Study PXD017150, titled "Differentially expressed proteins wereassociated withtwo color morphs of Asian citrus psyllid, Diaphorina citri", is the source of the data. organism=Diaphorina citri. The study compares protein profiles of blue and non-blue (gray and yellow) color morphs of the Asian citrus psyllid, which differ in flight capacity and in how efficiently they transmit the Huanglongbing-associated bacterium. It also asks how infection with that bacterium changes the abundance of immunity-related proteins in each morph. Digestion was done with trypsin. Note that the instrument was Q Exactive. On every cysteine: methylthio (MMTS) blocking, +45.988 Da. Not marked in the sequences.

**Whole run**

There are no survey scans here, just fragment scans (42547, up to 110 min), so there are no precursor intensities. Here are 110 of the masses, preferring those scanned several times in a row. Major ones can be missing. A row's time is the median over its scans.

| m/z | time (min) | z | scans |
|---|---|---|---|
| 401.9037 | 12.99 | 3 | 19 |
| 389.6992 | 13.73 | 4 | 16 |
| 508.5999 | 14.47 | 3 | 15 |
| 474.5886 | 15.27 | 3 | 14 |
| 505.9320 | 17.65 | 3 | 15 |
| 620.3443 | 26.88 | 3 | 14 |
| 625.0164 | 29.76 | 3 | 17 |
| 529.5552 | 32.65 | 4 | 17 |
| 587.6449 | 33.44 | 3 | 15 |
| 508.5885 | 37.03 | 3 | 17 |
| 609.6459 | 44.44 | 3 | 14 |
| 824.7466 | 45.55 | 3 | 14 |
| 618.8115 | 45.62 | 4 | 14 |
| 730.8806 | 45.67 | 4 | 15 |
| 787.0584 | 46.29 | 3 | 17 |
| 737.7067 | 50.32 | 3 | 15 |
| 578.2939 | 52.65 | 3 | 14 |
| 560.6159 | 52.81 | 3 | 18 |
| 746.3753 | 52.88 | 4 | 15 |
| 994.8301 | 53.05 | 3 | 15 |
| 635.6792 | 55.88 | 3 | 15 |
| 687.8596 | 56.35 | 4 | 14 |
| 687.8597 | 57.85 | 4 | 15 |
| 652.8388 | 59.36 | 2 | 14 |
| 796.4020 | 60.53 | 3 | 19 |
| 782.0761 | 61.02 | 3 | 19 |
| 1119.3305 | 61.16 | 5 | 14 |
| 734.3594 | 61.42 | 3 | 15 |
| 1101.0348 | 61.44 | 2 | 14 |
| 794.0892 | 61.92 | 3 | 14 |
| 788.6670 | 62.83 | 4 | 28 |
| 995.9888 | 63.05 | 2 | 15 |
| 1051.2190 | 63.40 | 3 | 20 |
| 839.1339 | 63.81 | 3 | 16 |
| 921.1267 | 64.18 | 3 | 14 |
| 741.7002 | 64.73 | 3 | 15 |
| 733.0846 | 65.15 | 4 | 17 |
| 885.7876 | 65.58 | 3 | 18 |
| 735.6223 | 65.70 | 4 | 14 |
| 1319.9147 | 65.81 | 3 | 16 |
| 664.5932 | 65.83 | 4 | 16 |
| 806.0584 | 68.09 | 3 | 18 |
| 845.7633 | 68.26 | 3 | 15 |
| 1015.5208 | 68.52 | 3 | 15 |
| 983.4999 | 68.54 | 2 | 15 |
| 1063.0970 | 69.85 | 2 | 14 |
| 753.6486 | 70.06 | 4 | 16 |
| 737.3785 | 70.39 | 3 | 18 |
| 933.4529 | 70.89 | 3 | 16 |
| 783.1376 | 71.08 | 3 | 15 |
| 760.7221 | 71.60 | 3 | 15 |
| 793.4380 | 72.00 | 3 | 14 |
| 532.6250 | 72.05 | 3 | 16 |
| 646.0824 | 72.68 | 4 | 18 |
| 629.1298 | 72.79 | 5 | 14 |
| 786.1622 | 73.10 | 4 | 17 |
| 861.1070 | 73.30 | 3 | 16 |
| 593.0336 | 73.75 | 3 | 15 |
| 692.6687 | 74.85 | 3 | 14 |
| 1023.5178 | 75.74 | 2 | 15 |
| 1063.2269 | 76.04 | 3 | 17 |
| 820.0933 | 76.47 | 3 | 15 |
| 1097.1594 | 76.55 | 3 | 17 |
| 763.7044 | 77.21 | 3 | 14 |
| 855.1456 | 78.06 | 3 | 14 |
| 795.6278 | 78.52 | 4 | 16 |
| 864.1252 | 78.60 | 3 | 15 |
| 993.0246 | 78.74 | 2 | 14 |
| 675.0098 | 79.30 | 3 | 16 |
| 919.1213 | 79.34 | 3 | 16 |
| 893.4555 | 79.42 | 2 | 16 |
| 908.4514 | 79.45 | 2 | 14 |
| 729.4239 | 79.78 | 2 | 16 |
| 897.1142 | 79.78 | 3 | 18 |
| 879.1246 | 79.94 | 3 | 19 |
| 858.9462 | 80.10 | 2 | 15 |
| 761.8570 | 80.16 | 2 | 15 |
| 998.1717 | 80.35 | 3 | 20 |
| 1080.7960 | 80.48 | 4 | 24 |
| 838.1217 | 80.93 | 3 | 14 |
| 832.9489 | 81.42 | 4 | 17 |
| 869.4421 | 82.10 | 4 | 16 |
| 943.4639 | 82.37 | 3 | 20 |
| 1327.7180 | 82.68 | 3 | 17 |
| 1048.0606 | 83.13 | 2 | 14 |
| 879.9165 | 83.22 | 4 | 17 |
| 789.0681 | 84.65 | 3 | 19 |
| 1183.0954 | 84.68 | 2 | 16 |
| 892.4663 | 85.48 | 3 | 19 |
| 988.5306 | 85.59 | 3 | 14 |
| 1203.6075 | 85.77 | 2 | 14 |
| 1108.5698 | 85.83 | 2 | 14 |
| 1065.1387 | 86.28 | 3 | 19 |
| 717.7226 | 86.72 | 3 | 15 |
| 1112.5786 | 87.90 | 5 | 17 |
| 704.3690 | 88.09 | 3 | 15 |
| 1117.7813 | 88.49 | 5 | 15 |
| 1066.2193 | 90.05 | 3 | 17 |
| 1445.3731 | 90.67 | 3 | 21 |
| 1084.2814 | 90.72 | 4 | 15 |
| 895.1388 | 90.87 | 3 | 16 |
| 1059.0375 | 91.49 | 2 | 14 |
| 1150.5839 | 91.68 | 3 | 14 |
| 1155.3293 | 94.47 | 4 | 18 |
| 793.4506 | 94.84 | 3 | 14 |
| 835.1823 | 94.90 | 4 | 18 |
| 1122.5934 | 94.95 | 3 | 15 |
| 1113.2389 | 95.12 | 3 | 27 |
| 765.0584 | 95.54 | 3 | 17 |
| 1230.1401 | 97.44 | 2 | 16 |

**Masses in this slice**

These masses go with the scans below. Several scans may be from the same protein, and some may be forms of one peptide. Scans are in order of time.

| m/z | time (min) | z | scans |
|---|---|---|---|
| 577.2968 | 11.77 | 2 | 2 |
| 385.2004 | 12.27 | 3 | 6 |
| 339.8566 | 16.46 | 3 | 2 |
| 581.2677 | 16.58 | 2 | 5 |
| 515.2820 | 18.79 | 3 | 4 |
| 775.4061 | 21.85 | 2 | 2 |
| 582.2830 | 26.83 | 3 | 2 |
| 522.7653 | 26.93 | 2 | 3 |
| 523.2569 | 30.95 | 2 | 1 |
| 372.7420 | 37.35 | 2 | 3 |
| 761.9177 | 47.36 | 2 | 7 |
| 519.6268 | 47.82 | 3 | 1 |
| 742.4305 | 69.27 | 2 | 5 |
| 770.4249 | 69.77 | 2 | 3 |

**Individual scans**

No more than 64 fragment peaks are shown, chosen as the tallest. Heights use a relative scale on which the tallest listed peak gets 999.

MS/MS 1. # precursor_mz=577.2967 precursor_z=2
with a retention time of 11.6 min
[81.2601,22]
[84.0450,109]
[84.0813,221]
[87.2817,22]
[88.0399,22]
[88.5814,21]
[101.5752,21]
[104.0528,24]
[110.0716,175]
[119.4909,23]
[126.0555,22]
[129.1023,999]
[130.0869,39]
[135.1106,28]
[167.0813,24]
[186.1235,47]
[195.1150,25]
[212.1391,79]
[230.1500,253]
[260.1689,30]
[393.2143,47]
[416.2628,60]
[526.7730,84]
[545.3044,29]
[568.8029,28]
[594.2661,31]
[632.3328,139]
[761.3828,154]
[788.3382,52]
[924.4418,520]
Shortlist:
- TKYESEGVAR[Methyl]: moderate
- TKYESE[Methyl]GVAR: very weak
The doubt is over which residue is modified.
Source protein: Myosin heavy chain, muscle-like (LOC103520899, A0A3Q0JGS7)
Ions assigned for the leading candidate:
ion	m/z
immonium E-18	84.0450
immonium K-17	84.0813
b2-18	212.1391
b2	230.1500
y2	260.1689
b3	393.2143
y4	416.2628
y9^2+	526.7730
y5	545.3044
y6	632.3328
y7	761.3828
y8	924.4418

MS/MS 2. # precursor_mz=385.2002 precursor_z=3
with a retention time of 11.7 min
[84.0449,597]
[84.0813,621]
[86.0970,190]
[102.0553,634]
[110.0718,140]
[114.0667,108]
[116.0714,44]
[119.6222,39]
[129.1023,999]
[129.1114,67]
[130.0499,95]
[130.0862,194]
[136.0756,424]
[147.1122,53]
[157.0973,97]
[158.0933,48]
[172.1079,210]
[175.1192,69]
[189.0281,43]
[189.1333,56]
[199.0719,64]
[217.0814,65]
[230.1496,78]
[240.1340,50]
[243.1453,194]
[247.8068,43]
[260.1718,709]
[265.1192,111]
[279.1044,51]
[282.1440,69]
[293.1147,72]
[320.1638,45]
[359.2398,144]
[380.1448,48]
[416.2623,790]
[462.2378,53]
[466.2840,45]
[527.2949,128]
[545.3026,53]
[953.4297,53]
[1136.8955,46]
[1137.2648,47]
Shortlist:
- TKYESEGVAR[Methyl]: strong
Source protein: Myosin heavy chain, muscle-like (LOC103520899, A0A3Q0JGS7)
Ions assigned:
ion	m/z
immonium E-18	84.0449
immonium K-17	84.0813
immonium E	102.0553
immonium Y	136.0756
y1-17	172.1079
y1	189.1333
b2	230.1496
y2-17	243.1453
y2	260.1718
y3	359.2398
int YES	380.1448
y4	416.2623
y5-18	527.2949
y5	545.3026

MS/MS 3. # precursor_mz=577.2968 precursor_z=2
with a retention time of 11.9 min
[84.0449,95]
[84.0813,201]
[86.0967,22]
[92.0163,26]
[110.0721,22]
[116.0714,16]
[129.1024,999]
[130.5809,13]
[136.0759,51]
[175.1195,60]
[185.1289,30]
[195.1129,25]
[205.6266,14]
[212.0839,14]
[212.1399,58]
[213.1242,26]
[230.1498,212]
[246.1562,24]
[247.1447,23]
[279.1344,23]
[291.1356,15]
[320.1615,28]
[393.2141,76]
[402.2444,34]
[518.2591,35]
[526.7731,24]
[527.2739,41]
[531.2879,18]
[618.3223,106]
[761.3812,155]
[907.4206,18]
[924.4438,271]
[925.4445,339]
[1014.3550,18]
Shortlist:
- TKYE[Methyl]SEGVAR: strong
Source protein: Myosin heavy chain, muscle-like (LOC103520899, A0A3Q0JGS7)
Ions assigned:
ion	m/z
immonium E-18	84.0449
immonium K-17	84.0813
immonium Y	136.0759
y1	175.1195
b2-18	212.1399
b2-17	213.1242
b2	230.1498
y2	246.1562
b3	393.2141
y4	402.2444
b4-18	518.2591
y9^2+	526.7731
y5	531.2879
y6	618.3223
y7	761.3812
y8-17	907.4206
y8	924.4438

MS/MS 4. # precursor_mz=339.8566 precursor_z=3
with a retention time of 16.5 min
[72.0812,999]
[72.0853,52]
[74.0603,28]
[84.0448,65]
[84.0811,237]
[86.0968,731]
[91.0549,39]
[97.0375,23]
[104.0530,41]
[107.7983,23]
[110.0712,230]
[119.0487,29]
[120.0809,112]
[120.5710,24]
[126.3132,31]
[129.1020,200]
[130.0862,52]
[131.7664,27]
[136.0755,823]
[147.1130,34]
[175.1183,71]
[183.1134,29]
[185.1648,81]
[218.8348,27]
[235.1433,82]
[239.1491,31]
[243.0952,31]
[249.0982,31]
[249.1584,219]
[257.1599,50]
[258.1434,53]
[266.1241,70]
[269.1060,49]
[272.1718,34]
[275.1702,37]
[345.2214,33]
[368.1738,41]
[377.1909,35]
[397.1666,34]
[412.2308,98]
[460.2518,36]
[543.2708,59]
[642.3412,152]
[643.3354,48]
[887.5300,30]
Shortlist:
- VYIVMHQK: strong
Source protein: Large ribosomal subunit protein uL29 (LOC103510951, A0A1S3D462)
Ions assigned:
ion	m/z
immonium V	72.0812
y1^2+	74.0603
immonium Q-17	84.0448
immonium K-17	84.0811
immonium L/I	86.0968
immonium M	104.0530
immonium H	110.0712
y1-18	129.1020
y1-17	130.0862
immonium Y	136.0755
y1	147.1130
a2	235.1433
y2-18	257.1599
y2-17	258.1434
int HQ	266.1241
int MH	269.1060
y2	275.1702
int VMH	368.1738
int MHQ	397.1666
y3	412.2308
y4	543.2708
y5	642.3412

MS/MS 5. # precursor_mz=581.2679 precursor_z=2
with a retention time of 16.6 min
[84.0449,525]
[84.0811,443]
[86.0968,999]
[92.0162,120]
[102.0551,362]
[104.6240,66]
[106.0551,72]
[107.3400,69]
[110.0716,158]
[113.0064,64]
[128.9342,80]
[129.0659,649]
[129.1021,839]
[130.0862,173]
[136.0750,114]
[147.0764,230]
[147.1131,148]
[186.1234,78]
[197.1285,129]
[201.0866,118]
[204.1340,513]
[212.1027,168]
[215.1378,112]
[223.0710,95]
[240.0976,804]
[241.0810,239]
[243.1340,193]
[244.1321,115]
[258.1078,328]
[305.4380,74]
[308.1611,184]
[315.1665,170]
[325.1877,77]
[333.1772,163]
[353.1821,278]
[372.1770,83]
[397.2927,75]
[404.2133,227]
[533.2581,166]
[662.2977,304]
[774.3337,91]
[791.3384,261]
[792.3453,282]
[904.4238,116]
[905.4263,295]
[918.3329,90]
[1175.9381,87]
Shortlist:
- EQLEEEAEGK: very strong
Source protein: Myosin heavy chain, muscle-like (LOC103520899, A0A3Q0JGS7)
Ions assigned:
ion	m/z
immonium E-18	84.0449
immonium K-17	84.0811
immonium L/I	86.0968
a1	102.0551
y1-18	129.1021
y1-17	130.0862
y1	147.1131
y2-18	186.1234
int EA	201.0866
y2	204.1340
int LE-28	215.1378
b2-18	240.0976
b2-17	241.0810
int LE	243.1340
b2	258.1078
y3-18	315.1665
y3	333.1772
b3-18	353.1821
int LEE	372.1770
y4	404.2133
y5	533.2581
y6	662.2977
y7	791.3384
y8	904.4238

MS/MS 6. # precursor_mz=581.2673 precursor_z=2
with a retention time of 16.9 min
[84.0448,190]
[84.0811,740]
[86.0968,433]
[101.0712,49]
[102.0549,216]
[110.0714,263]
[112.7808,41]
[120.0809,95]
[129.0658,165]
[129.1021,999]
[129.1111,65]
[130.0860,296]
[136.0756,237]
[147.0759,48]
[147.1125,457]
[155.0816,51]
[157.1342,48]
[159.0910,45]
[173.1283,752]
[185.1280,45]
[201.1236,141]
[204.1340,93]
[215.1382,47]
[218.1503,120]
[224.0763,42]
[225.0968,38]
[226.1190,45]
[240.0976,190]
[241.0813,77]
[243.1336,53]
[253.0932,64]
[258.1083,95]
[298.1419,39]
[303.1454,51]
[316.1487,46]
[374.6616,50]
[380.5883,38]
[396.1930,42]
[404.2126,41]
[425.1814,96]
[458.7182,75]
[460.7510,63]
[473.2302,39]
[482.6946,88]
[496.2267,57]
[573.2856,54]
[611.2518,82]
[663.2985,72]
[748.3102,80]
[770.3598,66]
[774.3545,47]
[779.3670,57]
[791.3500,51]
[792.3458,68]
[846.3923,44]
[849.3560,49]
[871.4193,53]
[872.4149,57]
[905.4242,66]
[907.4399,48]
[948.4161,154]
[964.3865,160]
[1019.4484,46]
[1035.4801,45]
The same precursor as scan 5 and at about the same time. Recurring here: scan 5's b2, y1, y2 and y4.
Shortlist:
- EQLEEEAEGK: very strong
Source protein: Myosin heavy chain, muscle-like (LOC103520899, A0A3Q0JGS7)
Ions assigned:
ion	m/z
immonium E-18	84.0448
immonium K-17	84.0811
immonium L/I	86.0968
immonium Q	101.0712
a1	102.0549
y1-18	129.1021
y1-17	130.0860
y1	147.1125
y2	204.1340
b2-18	240.0976
b2-17	241.0813
b2	258.1083
y3-17	316.1487
y4	404.2126

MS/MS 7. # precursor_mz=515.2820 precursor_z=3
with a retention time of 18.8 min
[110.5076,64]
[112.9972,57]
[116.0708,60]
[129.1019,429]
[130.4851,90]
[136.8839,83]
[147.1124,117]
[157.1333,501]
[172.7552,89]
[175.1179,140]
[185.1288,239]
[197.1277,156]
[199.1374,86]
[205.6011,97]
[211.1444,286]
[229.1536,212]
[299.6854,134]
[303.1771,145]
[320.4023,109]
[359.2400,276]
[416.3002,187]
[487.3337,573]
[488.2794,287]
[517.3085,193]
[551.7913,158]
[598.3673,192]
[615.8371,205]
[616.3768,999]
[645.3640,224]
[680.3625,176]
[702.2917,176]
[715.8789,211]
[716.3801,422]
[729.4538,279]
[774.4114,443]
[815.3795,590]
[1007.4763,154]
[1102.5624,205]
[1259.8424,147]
Shortlist:
- LEEAERSLRWVR: very weak
- ALESTIEAIAQEIR: very weak
Another sequence also explains some of the peaks.
Source protein: Facilitated trehalose transporter Tret1-like (LOC103510942, A0A1S3D3X7), if the peptide is right
Ions assigned for the leading candidate:
ion	m/z
y1	175.1179
y4	616.3768
y11^2+	715.8789
y5	729.4538
b7	815.3795

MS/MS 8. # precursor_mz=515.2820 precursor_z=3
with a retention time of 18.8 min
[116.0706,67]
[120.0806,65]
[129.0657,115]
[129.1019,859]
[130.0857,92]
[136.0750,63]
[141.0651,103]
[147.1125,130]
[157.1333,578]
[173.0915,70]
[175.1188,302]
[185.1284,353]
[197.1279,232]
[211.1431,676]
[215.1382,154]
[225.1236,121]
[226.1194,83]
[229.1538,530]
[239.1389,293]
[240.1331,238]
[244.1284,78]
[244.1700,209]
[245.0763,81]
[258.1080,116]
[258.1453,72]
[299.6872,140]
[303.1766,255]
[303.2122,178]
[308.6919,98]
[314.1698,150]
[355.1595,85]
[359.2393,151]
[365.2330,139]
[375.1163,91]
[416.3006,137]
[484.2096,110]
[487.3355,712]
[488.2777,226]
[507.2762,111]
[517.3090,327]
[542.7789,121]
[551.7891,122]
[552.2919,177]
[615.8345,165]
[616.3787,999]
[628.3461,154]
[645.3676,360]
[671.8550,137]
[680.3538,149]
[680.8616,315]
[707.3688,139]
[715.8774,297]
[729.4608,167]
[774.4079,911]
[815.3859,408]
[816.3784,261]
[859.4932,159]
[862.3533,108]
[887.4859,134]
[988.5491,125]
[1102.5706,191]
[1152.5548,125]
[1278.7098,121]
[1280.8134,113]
Shortlist: no peptide assigned

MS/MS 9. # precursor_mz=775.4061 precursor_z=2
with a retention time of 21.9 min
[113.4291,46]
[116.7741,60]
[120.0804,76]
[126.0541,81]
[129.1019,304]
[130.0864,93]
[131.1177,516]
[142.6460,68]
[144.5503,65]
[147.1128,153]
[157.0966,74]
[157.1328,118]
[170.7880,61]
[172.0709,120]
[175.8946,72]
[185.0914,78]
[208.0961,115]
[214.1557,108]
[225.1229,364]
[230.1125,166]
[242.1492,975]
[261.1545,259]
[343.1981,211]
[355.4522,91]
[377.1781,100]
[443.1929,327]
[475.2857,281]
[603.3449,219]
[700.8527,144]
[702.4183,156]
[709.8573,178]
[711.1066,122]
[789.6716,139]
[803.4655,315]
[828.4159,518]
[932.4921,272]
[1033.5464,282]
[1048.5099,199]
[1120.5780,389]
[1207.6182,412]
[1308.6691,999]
Shortlist:
- IQTSSTETVQTLNK: very strong
Source protein: Dentin sialophosphoprotein-like (LOC113469479, A0A3Q0J8I4)
Ions assigned:
ion	m/z
y1-18	129.1019
y1-17	130.0864
y1	147.1128
a2	214.1557
b2-17	225.1229
int QT	230.1125
b2	242.1492
y2	261.1545
b3	343.1981
y4	475.2857
y5	603.3449
y6	702.4183
y13-18^2+	709.8573
y7	803.4655
y8	932.4921
y9	1033.5464
y10	1120.5780
y11	1207.6182
y12	1308.6691

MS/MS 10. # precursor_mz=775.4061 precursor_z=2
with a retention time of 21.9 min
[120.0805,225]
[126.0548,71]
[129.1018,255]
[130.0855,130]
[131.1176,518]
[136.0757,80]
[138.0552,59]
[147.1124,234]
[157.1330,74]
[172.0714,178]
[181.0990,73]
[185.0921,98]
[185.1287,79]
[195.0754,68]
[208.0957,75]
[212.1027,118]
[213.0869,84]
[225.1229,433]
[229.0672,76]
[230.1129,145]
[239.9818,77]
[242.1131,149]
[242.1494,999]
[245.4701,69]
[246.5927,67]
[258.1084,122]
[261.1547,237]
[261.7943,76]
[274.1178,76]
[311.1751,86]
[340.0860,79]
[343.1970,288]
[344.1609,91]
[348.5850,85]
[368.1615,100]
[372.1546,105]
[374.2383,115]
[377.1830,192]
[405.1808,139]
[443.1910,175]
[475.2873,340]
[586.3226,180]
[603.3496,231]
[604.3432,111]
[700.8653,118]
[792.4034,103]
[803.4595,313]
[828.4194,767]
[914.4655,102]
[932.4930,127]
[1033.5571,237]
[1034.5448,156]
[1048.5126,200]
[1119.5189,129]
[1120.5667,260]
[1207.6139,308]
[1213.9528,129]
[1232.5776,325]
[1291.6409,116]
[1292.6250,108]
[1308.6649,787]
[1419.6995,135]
The same precursor as scan 9 and at about the same time. Recurring here: scan 9's y2, y4, y5, y7, y8, y9, y11 and y12.
Shortlist:
- IQTSSTETVQTLNK: very strong
Source protein: Dentin sialophosphoprotein-like (LOC113469479, A0A3Q0J8I4)
Ions assigned:
ion	m/z
y1-18	129.1018
y1-17	130.0855
y1	147.1124
int QT-18	212.1027
b2-17	225.1229
int QT	230.1129
b2	242.1494
y2	261.1547
b3	343.1970
y3	374.2383
y4	475.2873
y5-17	586.3226
y5	603.3496
y7	803.4595
y8	932.4930
y9	1033.5571
y11	1207.6139
y12-17	1291.6409
y12	1308.6649
y13-17	1419.6995

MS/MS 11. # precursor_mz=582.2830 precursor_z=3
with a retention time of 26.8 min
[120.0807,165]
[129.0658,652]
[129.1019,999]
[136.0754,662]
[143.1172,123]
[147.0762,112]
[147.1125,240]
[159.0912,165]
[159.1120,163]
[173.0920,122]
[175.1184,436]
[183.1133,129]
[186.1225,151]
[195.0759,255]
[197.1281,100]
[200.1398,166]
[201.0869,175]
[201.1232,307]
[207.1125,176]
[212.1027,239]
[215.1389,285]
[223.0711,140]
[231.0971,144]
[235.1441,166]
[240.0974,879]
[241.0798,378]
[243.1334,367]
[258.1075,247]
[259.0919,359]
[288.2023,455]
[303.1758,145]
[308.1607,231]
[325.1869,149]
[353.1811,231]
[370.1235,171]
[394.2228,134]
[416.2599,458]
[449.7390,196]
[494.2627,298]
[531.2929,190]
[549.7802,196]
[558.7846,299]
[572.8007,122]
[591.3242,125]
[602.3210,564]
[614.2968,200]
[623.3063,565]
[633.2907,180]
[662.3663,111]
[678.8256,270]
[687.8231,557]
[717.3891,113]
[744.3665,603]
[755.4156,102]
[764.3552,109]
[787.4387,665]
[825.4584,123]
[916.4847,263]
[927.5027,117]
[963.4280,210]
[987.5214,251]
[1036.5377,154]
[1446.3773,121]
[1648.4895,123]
Against scan 5, the neutral mass is about 583.31 Da heavier. The peaks in common include scan 5's b2. Shifted by that mass: that scan's y2 to 787.4387 (y7 here), y3 to 916.4847 (y8 here), y4 to 987.5214 (y9 here).
Shortlist:
- EQLEEEAEGKADLQR: very strong
Source protein: Myosin heavy chain, muscle-like (LOC103520899, A0A3Q0JGS7)
Ions assigned:
ion	m/z
int EA-28	173.0920
y1	175.1184
int GK	186.1225
int KA	200.1398
int EA	201.0869
int LE-28	215.1389
int EE-28	231.0971
b2-18	240.0974
b2-17	241.0798
int LE	243.1334
b2	258.1075
int EE	259.0919
y2	303.1758
b3-18	353.1811
y7^2+	394.2228
y3	416.2599
y8-18^2+	449.7390
y9^2+	494.2627
y4	531.2929
y10-18^2+	549.7802
y10^2+	558.7846
y5	602.3210
y11-18^2+	614.2968
y11^2+	623.3063
y12-18^2+	678.8256
y12^2+	687.8231
y13^2+	744.3665
y7	787.4387
y8	916.4847
y9	987.5214

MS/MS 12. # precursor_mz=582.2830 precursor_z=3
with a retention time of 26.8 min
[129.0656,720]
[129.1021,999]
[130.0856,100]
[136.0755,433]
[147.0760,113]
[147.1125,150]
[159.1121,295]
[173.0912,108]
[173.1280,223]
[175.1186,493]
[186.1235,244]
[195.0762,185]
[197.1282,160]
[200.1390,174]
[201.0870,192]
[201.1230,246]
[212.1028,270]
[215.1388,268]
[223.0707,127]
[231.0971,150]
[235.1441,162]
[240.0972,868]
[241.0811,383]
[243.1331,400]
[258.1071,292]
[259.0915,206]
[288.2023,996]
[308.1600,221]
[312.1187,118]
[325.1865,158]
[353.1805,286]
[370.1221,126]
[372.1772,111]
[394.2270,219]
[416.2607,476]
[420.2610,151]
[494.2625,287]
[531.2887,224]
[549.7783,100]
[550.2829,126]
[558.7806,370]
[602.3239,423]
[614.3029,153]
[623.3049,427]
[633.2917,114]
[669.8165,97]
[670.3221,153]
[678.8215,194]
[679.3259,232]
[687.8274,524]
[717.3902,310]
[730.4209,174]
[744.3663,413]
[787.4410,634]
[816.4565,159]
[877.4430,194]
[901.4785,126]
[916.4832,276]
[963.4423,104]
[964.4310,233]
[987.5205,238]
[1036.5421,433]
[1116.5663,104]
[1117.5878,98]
Same precursor as scan 11 and at about the same time. Shared peaks include scan 11's y7^2+, y8, y9, y9^2+, y10^2+, y11^2+, y12^2+ and y13^2+.
Shortlist:
- EQLEEEAEGKADLQR: very strong
Source protein: Myosin heavy chain, muscle-like (LOC103520899, A0A3Q0JGS7)
Ions assigned:
ion	m/z
int EA-28	173.0912
y1	175.1186
int GK	186.1235
int KA	200.1390
int EA	201.0870
int LE-28	215.1388
int EE-28	231.0971
b2-18	240.0972
b2-17	241.0811
int LE	243.1331
b2	258.1071
int EE	259.0915
b3-18	353.1805
int LEE	372.1772
y7^2+	394.2270
y3	416.2607
y9^2+	494.2625
y4	531.2887
y10-18^2+	549.7783
y10-18^2+ iso1	550.2829
y10^2+	558.7806
y5	602.3239
y11-18^2+	614.3029
y11^2+	623.3049
y12-18^2+	678.8215
y12-18^2+ iso1	679.3259
y12^2+	687.8274
y6	730.4209
y13^2+	744.3663
y7	787.4410
y8	916.4832
y9	987.5205
y10	1116.5663

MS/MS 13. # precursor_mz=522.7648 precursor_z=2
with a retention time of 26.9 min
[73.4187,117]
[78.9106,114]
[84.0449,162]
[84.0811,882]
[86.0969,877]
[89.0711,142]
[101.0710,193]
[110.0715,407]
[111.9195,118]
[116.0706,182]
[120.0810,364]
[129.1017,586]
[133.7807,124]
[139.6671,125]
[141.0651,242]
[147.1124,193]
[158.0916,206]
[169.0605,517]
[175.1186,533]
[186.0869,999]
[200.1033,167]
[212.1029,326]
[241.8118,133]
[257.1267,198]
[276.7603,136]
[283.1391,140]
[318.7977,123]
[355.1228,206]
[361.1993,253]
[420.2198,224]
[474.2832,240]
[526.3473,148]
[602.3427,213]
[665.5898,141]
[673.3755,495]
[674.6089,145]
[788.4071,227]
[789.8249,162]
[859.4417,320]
Shortlist:
- ANADAQLWR: very strong
Source protein: Myosin heavy chain, muscle-like (LOC103520899, A0A3Q0JGS7)
Ions assigned:
ion	m/z
immonium Q-17	84.0449
immonium L/I	86.0969
immonium Q	101.0710
a2	158.0916
b2-17	169.0605
y1	175.1186
b2	186.0869
int AQ	200.1033
b3	257.1267
b4-17	355.1228
y2	361.1993
y3	474.2832
y4	602.3427
y5	673.3755
y6	788.4071
y7	859.4417

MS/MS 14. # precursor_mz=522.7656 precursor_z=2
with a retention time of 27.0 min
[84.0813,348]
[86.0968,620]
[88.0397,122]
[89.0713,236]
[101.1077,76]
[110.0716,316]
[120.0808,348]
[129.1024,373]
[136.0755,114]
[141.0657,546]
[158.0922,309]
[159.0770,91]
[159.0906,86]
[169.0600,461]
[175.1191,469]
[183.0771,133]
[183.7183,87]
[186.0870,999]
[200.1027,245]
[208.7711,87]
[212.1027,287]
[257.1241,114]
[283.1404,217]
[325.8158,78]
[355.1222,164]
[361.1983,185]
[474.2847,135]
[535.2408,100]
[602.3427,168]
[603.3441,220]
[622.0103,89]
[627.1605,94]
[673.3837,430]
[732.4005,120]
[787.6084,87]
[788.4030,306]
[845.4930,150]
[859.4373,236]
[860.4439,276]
The same precursor as scan 13 and at about the same time. The peaks in common include scan 13's b3, y1, y2, y3, y4, y5, y6 and y7.
Shortlist:
- ANADAQLWR: very strong
Source protein: Myosin heavy chain, muscle-like (LOC103520899, A0A3Q0JGS7)
Ions assigned:
ion	m/z
immonium L/I	86.0968
immonium D	88.0397
a2	158.0922
immonium W	159.0906
b2-17	169.0600
y1	175.1191
b2	186.0870
int AQ	200.1027
b3	257.1241
b4-17	355.1222
y2	361.1983
y3	474.2847
y4	602.3427
y5	673.3837
y6	788.4030
y7	859.4373

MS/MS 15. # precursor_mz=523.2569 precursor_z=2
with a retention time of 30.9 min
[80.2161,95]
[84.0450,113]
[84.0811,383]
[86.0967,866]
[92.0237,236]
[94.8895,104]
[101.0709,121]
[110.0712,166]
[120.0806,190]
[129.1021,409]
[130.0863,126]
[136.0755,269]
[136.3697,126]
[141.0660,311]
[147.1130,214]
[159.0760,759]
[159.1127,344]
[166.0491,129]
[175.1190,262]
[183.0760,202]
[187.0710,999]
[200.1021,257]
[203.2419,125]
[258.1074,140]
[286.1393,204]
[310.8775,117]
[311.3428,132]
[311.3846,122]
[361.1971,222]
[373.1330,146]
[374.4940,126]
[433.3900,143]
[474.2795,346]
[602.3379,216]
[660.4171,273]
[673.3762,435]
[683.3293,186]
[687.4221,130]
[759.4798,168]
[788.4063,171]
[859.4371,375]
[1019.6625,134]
Relative to scan 14, the neutral mass is about 0.98 Da heavier. Recurring here: that scan's y1, y2, y3, y4, y5, y6 and y7. Shifted by that mass: scan 14's b2 to 187.0710, b3 to 258.1074.
Shortlist:
- AN[Deamidated]ADAQLWR: very strong
Source protein: Myosin heavy chain, muscle-like (LOC103520899, A0A3Q0JGS7)
Ions assigned:
ion	m/z
immonium Q-17	84.0450
immonium L/I	86.0967
immonium Q	101.0709
a2	159.0760
y1	175.1190
b2	187.0710
int AQ	200.1021
b3	258.1074
y2	361.1971
b4	373.1330
y3	474.2795
y4	602.3379
y5	673.3762
y6	788.4063
y7	859.4371

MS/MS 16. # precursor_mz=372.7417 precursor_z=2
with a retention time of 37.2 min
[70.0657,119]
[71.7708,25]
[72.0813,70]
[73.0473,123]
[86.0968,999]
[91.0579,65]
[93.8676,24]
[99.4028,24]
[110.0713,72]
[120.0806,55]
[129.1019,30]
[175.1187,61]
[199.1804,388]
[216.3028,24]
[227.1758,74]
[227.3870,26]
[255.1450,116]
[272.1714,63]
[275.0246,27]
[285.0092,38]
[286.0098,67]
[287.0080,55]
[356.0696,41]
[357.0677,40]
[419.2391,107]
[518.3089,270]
Shortlist:
- LLGSKAR: moderate
Source protein: Uncharacterized protein LOC103524125 (LOC103524125, A0A1S3DTL9), if the peptide is right
Ions assigned:
ion	m/z
immonium L/I	86.0968
y1	175.1187
a2	199.1804
b2	227.1758
y5	518.3089

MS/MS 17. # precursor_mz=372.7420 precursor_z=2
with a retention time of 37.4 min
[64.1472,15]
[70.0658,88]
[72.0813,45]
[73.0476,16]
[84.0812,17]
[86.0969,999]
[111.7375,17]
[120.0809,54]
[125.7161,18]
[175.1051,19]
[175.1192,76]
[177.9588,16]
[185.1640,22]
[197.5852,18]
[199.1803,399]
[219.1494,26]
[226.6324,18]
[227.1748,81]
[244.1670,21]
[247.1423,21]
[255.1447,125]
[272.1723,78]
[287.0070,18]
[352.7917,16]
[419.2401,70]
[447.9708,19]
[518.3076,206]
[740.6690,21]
Shortlist:
- LLGSKAR: weak
Source protein: Uncharacterized protein LOC103524125 (LOC103524125, A0A1S3DTL9), if the peptide is right
Ions assigned:
ion	m/z
immonium K-17	84.0812
immonium L/I	86.0969
y1	175.1192
a2	199.1803
b2	227.1748
y5	518.3076

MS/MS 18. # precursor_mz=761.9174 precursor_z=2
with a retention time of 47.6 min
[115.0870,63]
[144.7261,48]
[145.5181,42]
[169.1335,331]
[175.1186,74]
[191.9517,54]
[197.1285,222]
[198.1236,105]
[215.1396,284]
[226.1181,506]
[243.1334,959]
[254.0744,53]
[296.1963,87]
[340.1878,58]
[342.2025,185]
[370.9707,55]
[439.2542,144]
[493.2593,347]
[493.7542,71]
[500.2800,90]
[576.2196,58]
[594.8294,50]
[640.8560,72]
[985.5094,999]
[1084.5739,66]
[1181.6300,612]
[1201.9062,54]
Shortlist: not identified

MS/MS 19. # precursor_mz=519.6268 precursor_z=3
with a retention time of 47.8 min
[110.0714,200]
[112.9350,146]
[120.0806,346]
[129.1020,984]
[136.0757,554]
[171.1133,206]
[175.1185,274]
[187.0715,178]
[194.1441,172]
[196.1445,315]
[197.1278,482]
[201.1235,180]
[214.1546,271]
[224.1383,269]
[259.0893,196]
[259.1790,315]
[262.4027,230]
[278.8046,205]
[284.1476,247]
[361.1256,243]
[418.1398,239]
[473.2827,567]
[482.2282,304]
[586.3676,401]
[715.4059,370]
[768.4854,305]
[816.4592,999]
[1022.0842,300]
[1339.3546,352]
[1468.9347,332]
Shortlist:
- QLEELKTELANLR: strong
Source protein: Large ribosomal subunit protein uL29 (LOC103510951, A0A1S3D462)
Ions assigned:
ion	m/z
y1	175.1185
a2	214.1546
b2-18	224.1383
y4	473.2827
b4-18	482.2282
y5	586.3676
y6	715.4059
y7	816.4592

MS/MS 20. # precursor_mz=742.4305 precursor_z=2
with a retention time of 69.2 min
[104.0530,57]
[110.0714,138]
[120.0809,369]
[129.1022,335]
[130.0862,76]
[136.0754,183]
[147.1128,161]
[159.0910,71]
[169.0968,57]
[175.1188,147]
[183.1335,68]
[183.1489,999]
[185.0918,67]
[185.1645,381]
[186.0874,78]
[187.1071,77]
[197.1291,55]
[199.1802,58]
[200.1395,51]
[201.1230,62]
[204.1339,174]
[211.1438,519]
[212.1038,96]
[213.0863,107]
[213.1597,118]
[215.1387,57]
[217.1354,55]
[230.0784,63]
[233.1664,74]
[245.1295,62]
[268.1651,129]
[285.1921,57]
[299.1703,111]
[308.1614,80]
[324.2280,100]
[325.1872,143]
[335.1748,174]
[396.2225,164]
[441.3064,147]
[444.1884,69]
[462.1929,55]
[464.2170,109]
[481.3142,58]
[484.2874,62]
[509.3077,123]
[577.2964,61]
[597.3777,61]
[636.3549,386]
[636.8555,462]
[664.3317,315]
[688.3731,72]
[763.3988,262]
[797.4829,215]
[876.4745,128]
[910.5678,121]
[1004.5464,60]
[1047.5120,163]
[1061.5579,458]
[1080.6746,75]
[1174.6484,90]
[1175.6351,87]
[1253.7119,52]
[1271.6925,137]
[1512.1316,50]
Shortlist:
- LVPLGQLVSLEMGK: very strong
Source protein: aldehyde dehydrogenase (NAD(+)) (LOC103507305, A0A3Q0INY1)
Ions assigned:
ion	m/z
immonium M	104.0530
y1-18	129.1022
y1-17	130.0862
y1	147.1128
a2	185.1645
y2-17	187.1071
y2	204.1339
b2	213.1597
int PLG	268.1651
int LGQ	299.1703
y3	335.1748
int PLGQ	396.2225
y4	464.2170
int PLGQL	509.3077
y5	577.2964
y12^2+	636.3549
y12^2+ iso1	636.8555
y6	664.3317
y7	763.3988
y8	876.4745
y9	1004.5464
y10	1061.5579
y11	1174.6484
y12	1271.6925

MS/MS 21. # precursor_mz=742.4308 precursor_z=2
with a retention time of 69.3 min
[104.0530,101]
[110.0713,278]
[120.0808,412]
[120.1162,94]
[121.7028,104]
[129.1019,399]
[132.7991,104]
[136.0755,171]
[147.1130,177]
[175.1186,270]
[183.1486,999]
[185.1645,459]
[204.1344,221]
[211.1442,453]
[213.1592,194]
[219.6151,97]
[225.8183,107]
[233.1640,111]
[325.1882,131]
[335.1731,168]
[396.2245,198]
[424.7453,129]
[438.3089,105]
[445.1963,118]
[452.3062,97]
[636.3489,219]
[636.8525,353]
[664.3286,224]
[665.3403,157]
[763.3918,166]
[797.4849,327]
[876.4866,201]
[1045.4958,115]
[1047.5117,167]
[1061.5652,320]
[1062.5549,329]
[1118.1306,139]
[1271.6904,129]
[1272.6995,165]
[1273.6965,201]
Same precursor as scan 20 and at about the same time. The peaks in common include scan 20's y2, y3, y6, y7, y8, y10, y12 and y12^2+.
Shortlist:
- LVPLGQLVSLEMGK: very strong
Source protein: aldehyde dehydrogenase (NAD(+)) (LOC103507305, A0A3Q0INY1)
Ions assigned:
ion	m/z
immonium M	104.0530
y1-18	129.1019
y1	147.1130
a2	185.1645
y2	204.1344
b2	213.1592
y3	335.1731
int PLGQ	396.2245
y12^2+	636.3489
y6	664.3286
y7	763.3918
y8	876.4866
y10	1061.5652
y12	1271.6904
y12 iso1	1272.6995
y12 iso2	1273.6965

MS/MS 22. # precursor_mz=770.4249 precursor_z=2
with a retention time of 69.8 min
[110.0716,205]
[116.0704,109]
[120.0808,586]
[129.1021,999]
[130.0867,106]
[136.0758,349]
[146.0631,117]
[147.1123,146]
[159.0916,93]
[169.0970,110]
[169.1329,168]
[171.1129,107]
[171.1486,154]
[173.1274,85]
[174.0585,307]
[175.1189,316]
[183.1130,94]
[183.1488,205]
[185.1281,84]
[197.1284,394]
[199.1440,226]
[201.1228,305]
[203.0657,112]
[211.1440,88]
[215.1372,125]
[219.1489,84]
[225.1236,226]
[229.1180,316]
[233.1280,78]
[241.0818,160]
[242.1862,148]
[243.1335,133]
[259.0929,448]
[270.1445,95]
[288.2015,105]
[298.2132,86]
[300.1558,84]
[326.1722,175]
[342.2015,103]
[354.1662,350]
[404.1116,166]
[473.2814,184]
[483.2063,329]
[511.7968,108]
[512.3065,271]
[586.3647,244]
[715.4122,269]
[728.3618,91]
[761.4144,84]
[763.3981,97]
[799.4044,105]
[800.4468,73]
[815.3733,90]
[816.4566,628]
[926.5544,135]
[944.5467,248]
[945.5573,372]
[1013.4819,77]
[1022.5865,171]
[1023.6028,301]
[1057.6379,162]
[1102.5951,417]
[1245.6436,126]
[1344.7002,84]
Relative to scan 19, the neutral mass is about 17.02 Da lighter. The peaks in common include that scan's y1, y4, y5, y6 and y7.
Shortlist:
- [Gln->pyro-Glu]-QLEELKTELANLR: very strong
Source protein: Large ribosomal subunit protein uL29 (LOC103510951, A0A1S3D462)
Ions assigned:
ion	m/z
y1	175.1189
a2	197.1284
b2	225.1236
y2	288.2015
a3	326.1722
b3	354.1662
y4	473.2814
b4	483.2063
y5	586.3647
y6	715.4122
parent-18^2+	761.4144
y7	816.4566
y8-18	926.5544
y8	944.5467
y9	1057.6379

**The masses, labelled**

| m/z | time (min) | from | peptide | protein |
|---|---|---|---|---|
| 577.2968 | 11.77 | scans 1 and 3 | TKYE[Methyl]SEGVAR | Myosin heavy chain, muscle-like (A0A3Q0JGS7) |
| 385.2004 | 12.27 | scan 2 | TKYESEGVAR[Methyl] | Myosin heavy chain, muscle-like (A0A3Q0JGS7) |
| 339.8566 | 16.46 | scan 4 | VYIVMHQK | Large ribosomal subunit protein uL29 (A0A1S3D462) |
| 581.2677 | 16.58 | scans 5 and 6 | EQLEEEAEGK | Myosin heavy chain, muscle-like (A0A3Q0JGS7) |
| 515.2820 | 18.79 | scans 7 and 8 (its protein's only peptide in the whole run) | LEEAERSLRWVR (only a guess) | Facilitated trehalose transporter Tret1-like (A0A1S3D3X7), if the peptide is right (rests on one peptide) |
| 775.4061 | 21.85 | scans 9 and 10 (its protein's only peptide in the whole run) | IQTSSTETVQTLNK | Dentin sialophosphoprotein-like (A0A3Q0J8I4) (rests on one peptide) |
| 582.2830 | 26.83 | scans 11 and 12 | EQLEEEAEGKADLQR | Myosin heavy chain, muscle-like (A0A3Q0JGS7) |
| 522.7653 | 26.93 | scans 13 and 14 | ANADAQLWR | Myosin heavy chain, muscle-like (A0A3Q0JGS7) |
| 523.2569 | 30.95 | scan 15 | AN[Deamidated]ADAQLWR | Myosin heavy chain, muscle-like (A0A3Q0JGS7) |
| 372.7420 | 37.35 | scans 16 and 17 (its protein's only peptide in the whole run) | LLGSKAR (uncertain) | Uncharacterized protein LOC103524125 (A0A1S3DTL9), if the peptide is right (rests on one peptide) |
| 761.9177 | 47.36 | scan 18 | unknown | - |
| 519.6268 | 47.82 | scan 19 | QLEELKTELANLR | Large ribosomal subunit protein uL29 (A0A1S3D462) |
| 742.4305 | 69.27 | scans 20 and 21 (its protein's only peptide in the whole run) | LVPLGQLVSLEMGK | aldehyde dehydrogenase (NAD(+)) (A0A3Q0INY1) (rests on one peptide) |
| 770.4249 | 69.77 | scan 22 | [Gln->pyro-Glu]-QLEELKTELANLR | Large ribosomal subunit protein uL29 (A0A1S3D462) |

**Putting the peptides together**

- Scans 1, 2, 3, 5, 6, 11, 12, 13, 14 and 15: 4 peptides of Myosin heavy chain, muscle-like (LOC103520899, A0A3Q0JGS7). These scans cover residues 305-319 and 324-342 of its 350 residues.
- Scans 4, 19 and 22: 2 peptides of Large ribosomal subunit protein uL29 (LOC103510951, A0A1S3D462). These scans cover residues 20-32 and 57-64 of its 125 residues.